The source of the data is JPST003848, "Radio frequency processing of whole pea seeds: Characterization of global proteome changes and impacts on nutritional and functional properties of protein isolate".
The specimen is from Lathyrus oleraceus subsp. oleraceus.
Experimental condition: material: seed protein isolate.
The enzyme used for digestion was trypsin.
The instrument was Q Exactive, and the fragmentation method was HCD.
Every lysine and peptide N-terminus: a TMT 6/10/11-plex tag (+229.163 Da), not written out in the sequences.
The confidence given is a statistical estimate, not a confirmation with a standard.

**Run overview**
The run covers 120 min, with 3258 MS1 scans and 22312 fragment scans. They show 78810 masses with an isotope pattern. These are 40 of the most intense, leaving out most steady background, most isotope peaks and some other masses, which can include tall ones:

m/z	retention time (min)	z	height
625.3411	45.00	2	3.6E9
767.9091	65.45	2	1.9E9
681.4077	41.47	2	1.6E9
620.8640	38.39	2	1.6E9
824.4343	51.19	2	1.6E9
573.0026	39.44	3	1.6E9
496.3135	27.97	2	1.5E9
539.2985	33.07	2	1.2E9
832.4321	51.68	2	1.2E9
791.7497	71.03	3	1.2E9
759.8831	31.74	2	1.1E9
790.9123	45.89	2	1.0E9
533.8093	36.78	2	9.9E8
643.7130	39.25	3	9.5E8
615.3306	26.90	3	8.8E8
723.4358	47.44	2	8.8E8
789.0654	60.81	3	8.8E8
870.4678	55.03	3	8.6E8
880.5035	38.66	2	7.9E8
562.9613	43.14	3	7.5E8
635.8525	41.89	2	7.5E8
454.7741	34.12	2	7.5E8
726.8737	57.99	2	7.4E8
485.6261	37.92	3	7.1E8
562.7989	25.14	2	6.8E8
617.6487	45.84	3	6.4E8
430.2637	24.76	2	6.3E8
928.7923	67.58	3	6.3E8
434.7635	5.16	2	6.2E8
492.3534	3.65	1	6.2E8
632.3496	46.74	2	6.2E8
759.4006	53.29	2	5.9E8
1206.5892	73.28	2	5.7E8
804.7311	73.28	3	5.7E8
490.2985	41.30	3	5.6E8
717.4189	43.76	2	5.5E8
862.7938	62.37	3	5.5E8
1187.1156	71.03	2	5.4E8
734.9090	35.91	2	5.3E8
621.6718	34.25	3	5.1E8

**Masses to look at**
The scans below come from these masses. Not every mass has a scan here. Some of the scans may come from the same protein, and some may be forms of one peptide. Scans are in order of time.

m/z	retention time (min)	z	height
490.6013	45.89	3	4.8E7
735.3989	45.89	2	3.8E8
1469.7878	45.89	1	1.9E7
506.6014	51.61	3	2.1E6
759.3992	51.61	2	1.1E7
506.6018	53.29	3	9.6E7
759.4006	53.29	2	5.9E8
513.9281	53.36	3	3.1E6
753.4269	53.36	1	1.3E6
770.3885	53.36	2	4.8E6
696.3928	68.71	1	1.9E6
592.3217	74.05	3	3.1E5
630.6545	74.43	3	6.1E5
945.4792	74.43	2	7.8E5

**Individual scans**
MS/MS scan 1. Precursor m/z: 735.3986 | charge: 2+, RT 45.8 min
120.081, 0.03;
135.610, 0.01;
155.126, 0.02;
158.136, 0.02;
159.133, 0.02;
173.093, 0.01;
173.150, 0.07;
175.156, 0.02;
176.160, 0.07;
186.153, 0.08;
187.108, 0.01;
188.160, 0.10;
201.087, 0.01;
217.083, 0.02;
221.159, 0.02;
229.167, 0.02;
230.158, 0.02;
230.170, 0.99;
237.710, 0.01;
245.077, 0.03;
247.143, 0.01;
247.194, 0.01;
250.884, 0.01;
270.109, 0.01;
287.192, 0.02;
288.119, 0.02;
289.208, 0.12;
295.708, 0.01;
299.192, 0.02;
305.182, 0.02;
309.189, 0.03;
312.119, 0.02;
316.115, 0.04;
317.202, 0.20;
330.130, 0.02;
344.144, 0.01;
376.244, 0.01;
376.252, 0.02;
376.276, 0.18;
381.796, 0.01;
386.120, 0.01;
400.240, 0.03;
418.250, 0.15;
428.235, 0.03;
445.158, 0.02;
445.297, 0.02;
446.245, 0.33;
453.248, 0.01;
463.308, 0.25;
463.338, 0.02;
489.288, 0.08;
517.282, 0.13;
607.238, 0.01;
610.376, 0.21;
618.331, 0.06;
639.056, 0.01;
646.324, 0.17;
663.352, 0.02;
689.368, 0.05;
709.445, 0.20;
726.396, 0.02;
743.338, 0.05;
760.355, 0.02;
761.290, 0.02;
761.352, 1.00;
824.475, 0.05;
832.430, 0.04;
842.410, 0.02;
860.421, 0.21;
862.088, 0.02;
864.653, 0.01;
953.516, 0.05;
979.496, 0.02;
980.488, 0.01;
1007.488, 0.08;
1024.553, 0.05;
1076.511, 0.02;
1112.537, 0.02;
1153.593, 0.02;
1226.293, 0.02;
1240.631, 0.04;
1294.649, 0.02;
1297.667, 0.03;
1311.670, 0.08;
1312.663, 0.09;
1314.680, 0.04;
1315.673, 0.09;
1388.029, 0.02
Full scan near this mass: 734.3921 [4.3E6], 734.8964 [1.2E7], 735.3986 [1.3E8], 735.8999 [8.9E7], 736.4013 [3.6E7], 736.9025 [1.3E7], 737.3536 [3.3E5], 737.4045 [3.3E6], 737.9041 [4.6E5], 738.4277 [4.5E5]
Annotated peaks: 376.276 = y1, 463.308 = y2, 610.376 = y3, 709.445 = y4, 824.475 = y5, 953.516 = y6, 1024.553 = y7, 1153.593 = y8, 317.202 = b1, 446.245 = b2, 517.282 = b3, 646.324 = b4, 761.352 = b5, 860.421 = b6, 1007.488 = b7, 445.297 = y2-18, 428.235 = b2-18, 743.338 = b5-18, 842.410 = b6-18, 1076.511 = b8-18, 289.208 = a1, 418.250 = a2, 489.288 = a3, 618.331 = a4, 832.430 = a6, 979.496 = a7, 726.396 = parent-18^2, 173.093 = internal-EA-28, 201.087 = internal-EA, 217.083 = internal-ED-28, 245.077 = internal-ED, 247.143 = internal-VF, 312.119 = internal-EAE-18, 316.115 = internal-AED, 330.130 = internal-EAE, 344.144 = internal-EDV, 445.158 = internal-EAED, 120.081 = immonium F, 230.170 = whole tag
Sequence: SEAEDVFSK
Est. probability: 99%
Could also be: n/a
Source protein: a variant or close relative of Albumin-1 D (P62929)

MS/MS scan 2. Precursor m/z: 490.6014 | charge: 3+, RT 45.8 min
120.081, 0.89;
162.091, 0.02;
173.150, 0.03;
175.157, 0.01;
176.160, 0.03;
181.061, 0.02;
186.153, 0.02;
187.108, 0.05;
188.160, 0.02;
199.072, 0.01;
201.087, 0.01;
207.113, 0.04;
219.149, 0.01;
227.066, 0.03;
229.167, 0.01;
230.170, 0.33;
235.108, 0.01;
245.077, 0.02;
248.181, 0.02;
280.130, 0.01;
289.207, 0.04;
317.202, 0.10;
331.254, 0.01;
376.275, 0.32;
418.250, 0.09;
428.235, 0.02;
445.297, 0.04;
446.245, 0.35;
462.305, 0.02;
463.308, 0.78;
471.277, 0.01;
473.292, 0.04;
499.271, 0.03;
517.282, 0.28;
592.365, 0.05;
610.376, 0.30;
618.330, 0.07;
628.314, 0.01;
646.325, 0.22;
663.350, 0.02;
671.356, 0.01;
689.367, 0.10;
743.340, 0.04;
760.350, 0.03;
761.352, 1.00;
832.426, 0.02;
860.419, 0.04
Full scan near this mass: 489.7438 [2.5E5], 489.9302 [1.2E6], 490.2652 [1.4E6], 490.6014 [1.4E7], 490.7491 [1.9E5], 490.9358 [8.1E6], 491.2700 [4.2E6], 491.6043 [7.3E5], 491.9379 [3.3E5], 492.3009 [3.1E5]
Same neutral mass as scan 1, at another charge and at about the same time. Shared peaks include that scan's b2, b3, b4, b5, b6, y1, y2 and y3.
Annotated peaks: 376.275 = y1, 463.308 = y2, 610.376 = y3, 317.202 = b1, 446.245 = b2, 517.282 = b3, 646.325 = b4, 761.352 = b5, 860.419 = b6, 445.297 = y2-18, 592.365 = y3-18, 428.235 = b2-18, 499.271 = b3-18, 628.314 = b4-18, 743.340 = b5-18, 289.207 = a1, 418.250 = a2, 618.330 = a4, 832.426 = a6, 201.087 = internal-EA, 207.113 = internal-FS-28, 227.066 = internal-ED-18, 235.108 = internal-FS, 245.077 = internal-ED, 120.081 = immonium F, 230.170 = whole tag
Sequence: SEAEDVFSK
Est. probability: 99%
Could also be: n/a
Source protein: a variant or close relative of Albumin-1 D (P62929)

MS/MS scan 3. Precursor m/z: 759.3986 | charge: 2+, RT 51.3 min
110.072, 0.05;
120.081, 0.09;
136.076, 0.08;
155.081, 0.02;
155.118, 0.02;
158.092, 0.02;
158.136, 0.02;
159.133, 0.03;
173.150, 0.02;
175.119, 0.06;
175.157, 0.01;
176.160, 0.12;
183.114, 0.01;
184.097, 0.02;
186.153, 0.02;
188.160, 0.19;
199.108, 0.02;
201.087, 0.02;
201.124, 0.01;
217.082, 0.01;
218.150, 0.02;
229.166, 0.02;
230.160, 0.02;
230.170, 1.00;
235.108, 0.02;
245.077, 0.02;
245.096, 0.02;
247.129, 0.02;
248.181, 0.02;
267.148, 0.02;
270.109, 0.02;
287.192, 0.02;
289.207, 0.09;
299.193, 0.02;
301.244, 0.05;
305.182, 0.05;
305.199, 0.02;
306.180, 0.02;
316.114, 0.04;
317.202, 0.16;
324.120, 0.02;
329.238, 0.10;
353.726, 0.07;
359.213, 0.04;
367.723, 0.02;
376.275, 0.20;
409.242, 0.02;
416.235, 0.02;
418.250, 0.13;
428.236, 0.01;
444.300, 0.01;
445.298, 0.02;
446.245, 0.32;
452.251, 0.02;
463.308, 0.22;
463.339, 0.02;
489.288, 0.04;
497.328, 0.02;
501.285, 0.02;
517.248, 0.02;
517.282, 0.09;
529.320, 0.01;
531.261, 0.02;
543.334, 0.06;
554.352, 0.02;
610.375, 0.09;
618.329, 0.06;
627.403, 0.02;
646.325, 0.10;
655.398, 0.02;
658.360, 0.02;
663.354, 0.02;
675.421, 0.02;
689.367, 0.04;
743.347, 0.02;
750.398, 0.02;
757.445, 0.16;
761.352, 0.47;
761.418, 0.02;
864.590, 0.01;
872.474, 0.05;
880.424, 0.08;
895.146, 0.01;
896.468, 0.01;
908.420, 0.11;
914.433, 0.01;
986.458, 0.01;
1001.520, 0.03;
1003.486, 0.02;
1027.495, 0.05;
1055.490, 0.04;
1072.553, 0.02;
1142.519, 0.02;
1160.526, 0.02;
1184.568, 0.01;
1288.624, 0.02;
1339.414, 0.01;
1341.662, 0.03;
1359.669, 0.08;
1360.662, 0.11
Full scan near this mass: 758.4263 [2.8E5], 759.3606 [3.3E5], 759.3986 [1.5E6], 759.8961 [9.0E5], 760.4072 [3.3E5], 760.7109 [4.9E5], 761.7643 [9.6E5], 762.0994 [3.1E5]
Annotated peaks: 376.275 = y1, 463.308 = y2, 610.375 = y3, 757.445 = y4, 872.474 = y5, 1001.520 = y6, 1072.553 = y7, 317.202 = b1, 446.245 = b2, 517.282 = b3, 646.325 = b4, 761.352 = b5, 908.420 = b6, 1055.490 = b7, 1142.519 = b8, 445.298 = y2-18, 1184.568 = y8-17, 428.236 = b2-18, 743.347 = b5-18, 289.207 = a1, 418.250 = a2, 489.288 = a3, 618.329 = a4, 880.424 = a6, 1027.495 = a7, 750.398 = parent-18^2, 201.087 = internal-EA, 217.082 = internal-ED-28, 235.108 = internal-FS, 245.077 = internal-ED, 316.114 = internal-AED, 120.081 = immonium F, 230.170 = whole tag
Sequence: SEAEDFFSK
Est. probability: 99%
Could also be: n/a
Source protein: Albumin-1 D (P62929)

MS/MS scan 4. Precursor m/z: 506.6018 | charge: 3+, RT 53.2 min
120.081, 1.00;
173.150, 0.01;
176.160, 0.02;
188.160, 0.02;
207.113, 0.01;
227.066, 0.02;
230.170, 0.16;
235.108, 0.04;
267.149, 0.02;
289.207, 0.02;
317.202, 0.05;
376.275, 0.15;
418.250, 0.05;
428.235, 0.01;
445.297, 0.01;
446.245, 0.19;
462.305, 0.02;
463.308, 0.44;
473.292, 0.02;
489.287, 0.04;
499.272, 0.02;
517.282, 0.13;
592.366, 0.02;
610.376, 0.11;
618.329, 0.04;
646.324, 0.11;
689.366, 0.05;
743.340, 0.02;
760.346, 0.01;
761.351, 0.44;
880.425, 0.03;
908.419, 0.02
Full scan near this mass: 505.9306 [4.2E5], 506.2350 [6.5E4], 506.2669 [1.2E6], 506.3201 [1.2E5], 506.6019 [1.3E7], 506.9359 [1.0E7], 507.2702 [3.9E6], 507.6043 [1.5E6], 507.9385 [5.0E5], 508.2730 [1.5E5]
Same neutral mass as scan 3, in a different charge state, but 2 min later. The peaks in common include that scan's b2, b3, b4, b5, b6, y1, y2 and y3.
Annotated peaks: 376.275 = y1, 463.308 = y2, 610.376 = y3, 317.202 = b1, 446.245 = b2, 517.282 = b3, 646.324 = b4, 761.351 = b5, 908.419 = b6, 445.297 = y2-18, 592.366 = y3-18, 428.235 = b2-18, 499.272 = b3-18, 743.340 = b5-18, 289.207 = a1, 418.250 = a2, 489.287 = a3, 618.329 = a4, 880.425 = a6, 207.113 = internal-FS-28, 235.108 = internal-FS, 120.081 = immonium F, 230.170 = whole tag
Sequence: SEAEDFFSK
Est. probability: 99%
Could also be: n/a
Source protein: Albumin-1 D (P62929)

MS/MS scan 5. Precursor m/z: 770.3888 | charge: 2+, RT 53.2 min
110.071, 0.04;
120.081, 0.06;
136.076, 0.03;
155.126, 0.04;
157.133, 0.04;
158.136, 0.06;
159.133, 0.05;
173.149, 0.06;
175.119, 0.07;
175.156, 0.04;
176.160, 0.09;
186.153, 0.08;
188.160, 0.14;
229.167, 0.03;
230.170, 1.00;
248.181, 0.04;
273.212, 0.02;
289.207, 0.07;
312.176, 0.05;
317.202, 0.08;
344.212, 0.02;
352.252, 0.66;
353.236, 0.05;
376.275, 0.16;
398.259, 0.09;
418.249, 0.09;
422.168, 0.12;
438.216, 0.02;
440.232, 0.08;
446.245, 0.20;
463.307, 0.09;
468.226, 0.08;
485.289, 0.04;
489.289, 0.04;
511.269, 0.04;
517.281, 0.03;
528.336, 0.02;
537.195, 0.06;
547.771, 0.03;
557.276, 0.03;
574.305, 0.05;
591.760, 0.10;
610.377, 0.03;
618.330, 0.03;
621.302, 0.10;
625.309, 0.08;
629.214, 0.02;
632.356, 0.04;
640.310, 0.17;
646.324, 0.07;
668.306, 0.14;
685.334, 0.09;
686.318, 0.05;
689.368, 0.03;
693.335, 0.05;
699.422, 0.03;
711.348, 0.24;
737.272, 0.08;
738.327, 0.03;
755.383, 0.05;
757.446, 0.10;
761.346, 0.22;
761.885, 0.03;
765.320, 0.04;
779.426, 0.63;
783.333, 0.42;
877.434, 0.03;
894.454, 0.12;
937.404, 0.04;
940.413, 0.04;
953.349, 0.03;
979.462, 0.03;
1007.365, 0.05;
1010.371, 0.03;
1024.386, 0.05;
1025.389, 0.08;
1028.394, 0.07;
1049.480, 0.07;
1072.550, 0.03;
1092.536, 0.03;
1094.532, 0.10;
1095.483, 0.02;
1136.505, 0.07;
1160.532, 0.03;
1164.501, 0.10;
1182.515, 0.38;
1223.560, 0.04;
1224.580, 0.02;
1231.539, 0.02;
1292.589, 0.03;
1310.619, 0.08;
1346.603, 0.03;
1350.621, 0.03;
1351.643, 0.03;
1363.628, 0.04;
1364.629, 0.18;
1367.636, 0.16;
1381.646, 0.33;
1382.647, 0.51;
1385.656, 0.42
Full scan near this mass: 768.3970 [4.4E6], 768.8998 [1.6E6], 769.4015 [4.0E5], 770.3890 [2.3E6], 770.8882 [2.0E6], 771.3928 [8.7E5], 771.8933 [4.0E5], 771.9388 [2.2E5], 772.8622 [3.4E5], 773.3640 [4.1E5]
Compared with scan 4, this peptide measures about 21.98 Da heavier. Recurring here: that scan's b1, b2, b3, b4, y1, y2 and y3. Shifted by that mass: scan 4's b5 to 783.333.
Annotated peaks: 376.275 = y1, 463.307 = y2, 610.377 = y3, 757.446 = y4, 894.454 = y5, 1094.532 = y7, 547.771 = y7^2, 317.202 = b1, 446.245 = b2, 517.281 = b3, 646.324 = b4, 783.333 = b5, 1164.501 = b8, 877.434 = y5-17, 765.320 = b5-18, 289.207 = a1, 418.249 = a2, 489.289 = a3, 618.330 = a4, 1136.505 = a8, 120.081 = immonium F, 230.170 = whole tag
Sequence: SEAEDFFSK with a sodium ion in place of a proton (+21.982 Da); the site is not settled
Est. probability: 90%
Could also be: n/a
Source protein: Albumin-1 D (P62929)

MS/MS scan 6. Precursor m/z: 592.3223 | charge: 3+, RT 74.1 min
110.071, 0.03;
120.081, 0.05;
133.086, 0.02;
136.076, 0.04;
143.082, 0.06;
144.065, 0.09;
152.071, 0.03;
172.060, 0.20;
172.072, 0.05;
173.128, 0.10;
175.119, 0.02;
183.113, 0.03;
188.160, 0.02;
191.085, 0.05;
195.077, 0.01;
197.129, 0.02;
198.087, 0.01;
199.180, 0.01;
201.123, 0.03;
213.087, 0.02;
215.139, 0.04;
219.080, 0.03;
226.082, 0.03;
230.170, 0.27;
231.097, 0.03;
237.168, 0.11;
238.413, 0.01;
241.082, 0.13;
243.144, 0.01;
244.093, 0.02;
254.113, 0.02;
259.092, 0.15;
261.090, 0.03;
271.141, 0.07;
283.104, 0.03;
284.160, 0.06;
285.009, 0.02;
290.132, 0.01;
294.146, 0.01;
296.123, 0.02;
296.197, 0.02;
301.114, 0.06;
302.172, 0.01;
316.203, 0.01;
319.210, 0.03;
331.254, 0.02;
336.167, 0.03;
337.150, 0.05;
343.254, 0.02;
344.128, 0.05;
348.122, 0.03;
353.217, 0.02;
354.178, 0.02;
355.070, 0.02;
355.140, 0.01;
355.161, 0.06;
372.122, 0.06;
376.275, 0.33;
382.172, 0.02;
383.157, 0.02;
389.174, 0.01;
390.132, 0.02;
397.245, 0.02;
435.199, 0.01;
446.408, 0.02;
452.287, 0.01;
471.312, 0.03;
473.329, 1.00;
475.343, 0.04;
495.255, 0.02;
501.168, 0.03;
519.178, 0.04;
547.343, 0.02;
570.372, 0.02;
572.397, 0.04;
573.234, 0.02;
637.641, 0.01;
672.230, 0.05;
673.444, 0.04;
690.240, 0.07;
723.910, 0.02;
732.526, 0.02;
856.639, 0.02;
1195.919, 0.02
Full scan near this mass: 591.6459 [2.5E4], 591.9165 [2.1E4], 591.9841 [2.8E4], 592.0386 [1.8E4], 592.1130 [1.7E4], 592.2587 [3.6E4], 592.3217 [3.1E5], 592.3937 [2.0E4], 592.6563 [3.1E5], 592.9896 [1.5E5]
Annotated peaks: no ion series assigned
Sequence: unassigned

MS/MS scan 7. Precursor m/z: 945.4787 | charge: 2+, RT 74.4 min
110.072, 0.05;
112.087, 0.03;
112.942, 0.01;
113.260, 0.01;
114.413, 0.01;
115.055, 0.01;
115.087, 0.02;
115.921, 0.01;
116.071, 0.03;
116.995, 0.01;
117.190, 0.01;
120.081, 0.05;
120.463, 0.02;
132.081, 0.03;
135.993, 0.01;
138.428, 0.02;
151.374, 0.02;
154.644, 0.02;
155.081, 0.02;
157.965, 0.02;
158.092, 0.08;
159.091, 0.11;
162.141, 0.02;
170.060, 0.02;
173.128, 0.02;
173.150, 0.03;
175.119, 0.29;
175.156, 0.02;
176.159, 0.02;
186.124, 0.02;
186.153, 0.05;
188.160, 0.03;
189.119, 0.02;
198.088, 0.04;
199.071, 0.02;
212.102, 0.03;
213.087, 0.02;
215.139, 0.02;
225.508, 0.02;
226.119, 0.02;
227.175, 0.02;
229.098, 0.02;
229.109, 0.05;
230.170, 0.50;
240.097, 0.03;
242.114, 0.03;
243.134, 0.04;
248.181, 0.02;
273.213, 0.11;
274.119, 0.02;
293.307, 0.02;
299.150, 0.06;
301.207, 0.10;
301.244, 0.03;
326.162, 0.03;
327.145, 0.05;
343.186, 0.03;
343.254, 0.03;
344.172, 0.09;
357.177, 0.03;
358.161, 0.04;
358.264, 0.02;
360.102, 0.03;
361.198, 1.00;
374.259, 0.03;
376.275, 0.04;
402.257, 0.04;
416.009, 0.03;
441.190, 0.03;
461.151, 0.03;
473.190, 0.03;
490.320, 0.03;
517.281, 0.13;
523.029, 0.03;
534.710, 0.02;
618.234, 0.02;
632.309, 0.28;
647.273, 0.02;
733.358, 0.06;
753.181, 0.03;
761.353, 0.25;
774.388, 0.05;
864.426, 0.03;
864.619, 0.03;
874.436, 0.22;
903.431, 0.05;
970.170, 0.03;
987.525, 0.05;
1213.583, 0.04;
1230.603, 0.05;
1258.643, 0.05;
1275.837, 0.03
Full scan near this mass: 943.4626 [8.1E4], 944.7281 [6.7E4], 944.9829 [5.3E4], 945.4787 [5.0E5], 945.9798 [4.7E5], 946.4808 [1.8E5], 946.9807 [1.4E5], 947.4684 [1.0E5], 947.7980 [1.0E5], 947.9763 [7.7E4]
Annotated peaks: 175.119 = y1, 361.198 = y2, 774.388 = y6, 903.431 = y7, 1258.643 = y10, 301.207 = b1, 402.257 = b2, 517.281 = b3, 632.309 = b4, 761.353 = b5, 874.436 = b6, 987.525 = b7, 1230.603 = b9, 158.092 = y1-17, 343.186 = y2-18, 344.172 = y2-17, 1213.583 = b9-17, 273.213 = a1, 374.259 = a2, 733.358 = a5, 215.139 = internal-EI-28, 227.175 = internal-IL, 243.134 = internal-EI, 357.177 = internal-LEN, 358.161 = internal-DEI, 360.102 = internal-DDE, 461.151 = internal-TDDE, 473.190 = internal-DDEI, 112.087 = immonium R-17, 159.091 = immonium W, 230.170 = whole tag
Sequence: ATDDEILENIADWR
Est. probability: 99%
Could also be: n/a
Source protein: protein-serine/threonine phosphatase (KIW84_072364, A0A9D4ZU94)

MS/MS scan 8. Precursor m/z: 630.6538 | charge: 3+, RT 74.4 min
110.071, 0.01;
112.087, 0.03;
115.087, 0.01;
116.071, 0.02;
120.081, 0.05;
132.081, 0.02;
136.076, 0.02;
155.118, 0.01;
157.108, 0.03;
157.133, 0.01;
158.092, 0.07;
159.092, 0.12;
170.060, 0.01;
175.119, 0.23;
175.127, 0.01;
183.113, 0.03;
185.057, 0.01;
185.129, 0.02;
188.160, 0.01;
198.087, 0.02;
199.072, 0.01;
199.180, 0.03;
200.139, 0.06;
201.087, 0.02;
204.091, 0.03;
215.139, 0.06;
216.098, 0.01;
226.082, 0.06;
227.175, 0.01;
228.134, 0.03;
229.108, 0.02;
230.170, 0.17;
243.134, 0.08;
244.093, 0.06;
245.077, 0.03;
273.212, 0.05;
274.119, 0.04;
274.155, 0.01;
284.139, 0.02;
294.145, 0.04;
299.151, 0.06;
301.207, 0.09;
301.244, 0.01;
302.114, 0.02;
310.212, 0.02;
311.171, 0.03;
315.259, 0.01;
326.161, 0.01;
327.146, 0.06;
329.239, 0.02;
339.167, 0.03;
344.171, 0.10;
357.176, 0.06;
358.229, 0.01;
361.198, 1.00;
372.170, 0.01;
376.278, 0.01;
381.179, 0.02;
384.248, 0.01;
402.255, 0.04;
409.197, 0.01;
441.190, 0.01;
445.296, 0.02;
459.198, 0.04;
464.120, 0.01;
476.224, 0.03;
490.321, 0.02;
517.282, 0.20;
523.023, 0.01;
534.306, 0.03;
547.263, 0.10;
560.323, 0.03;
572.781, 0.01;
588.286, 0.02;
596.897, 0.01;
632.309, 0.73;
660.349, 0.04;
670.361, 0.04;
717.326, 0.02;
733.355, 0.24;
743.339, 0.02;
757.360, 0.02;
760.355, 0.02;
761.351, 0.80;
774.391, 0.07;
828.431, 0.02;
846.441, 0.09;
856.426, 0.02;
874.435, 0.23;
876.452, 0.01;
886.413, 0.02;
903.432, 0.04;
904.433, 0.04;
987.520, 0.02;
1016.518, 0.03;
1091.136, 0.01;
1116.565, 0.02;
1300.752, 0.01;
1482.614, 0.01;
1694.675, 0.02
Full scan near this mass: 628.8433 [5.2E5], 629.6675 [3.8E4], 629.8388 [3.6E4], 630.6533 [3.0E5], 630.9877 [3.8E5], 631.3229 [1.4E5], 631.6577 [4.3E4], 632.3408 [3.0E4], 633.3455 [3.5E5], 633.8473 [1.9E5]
Same neutral mass as scan 7, at another charge and at about the same time. Recurring here: that scan's b4, b5, b6, b7, y1, y2, y6 and y7.
Annotated peaks: 175.119 = y1, 361.198 = y2, 476.224 = y3, 547.263 = y4, 660.349 = y5, 774.391 = y6, 903.432 = y7, 1016.518 = y8, 301.207 = b1, 402.255 = b2, 517.282 = b3, 632.309 = b4, 761.351 = b5, 874.435 = b6, 987.520 = b7, 1116.565 = b8, 157.108 = y1-18, 158.092 = y1-17, 344.171 = y2-17, 459.198 = y3-17, 757.360 = y6-17, 886.413 = y7-17, 384.248 = b2-18, 743.339 = b5-18, 856.426 = b6-18, 273.212 = a1, 733.355 = a5, 846.441 = a6, 157.133 = internal-IA-28, 185.129 = internal-IA, 199.180 = internal-IL-28, 200.139 = internal-NI-28, 215.139 = internal-EI-28, 216.098 = internal-EN-28, 226.082 = internal-EN-18, 227.175 = internal-IL, 228.134 = internal-NI, 243.134 = internal-EI, 244.093 = internal-EN, 245.077 = internal-DE, 274.119 = internal-DW-28, 302.114 = internal-DW, 339.167 = internal-LEN-18, 357.176 = internal-LEN, 112.087 = immonium R-17, 159.092 = immonium W, 230.170 = whole tag, 904.433 = y7+i
Sequence: ATDDEILENIADWR
Est. probability: 99%
Could also be: n/a
Source protein: protein-serine/threonine phosphatase (KIW84_072364, A0A9D4ZU94)

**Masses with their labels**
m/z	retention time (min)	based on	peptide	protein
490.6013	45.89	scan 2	SEAEDVFSK	a variant or close relative of Albumin-1 D (P62929)
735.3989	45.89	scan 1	SEAEDVFSK	a variant or close relative of Albumin-1 D (P62929)
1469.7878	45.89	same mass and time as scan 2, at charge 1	SEAEDVFSK	a variant or close relative of Albumin-1 D (P62929)
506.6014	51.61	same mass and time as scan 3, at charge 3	SEAEDFFSK	Albumin-1 D (P62929)
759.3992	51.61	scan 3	SEAEDFFSK	Albumin-1 D (P62929)
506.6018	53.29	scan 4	SEAEDFFSK	Albumin-1 D (P62929)
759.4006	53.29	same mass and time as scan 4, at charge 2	SEAEDFFSK	Albumin-1 D (P62929)
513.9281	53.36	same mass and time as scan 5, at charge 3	SEAEDFFSK, carrying a sodium ion in place of a proton (+21.982 Da) at an undetermined site	Albumin-1 D (P62929)
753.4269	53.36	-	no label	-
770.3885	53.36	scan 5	SEAEDFFSK and a sodium ion in place of a proton (+21.982 Da), position not fixed by the fragments	Albumin-1 D (P62929)
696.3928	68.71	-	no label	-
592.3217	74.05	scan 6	no label	-
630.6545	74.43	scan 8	ATDDEILENIADWR	protein-serine/threonine phosphatase (A0A9D4ZU94)
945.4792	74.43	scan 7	ATDDEILENIADWR	protein-serine/threonine phosphatase (A0A9D4ZU94)

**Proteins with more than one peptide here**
- Scans 1, 2, 3, 4 and 5: 2 peptides of Albumin-1 D (P62929) or of its close relatives.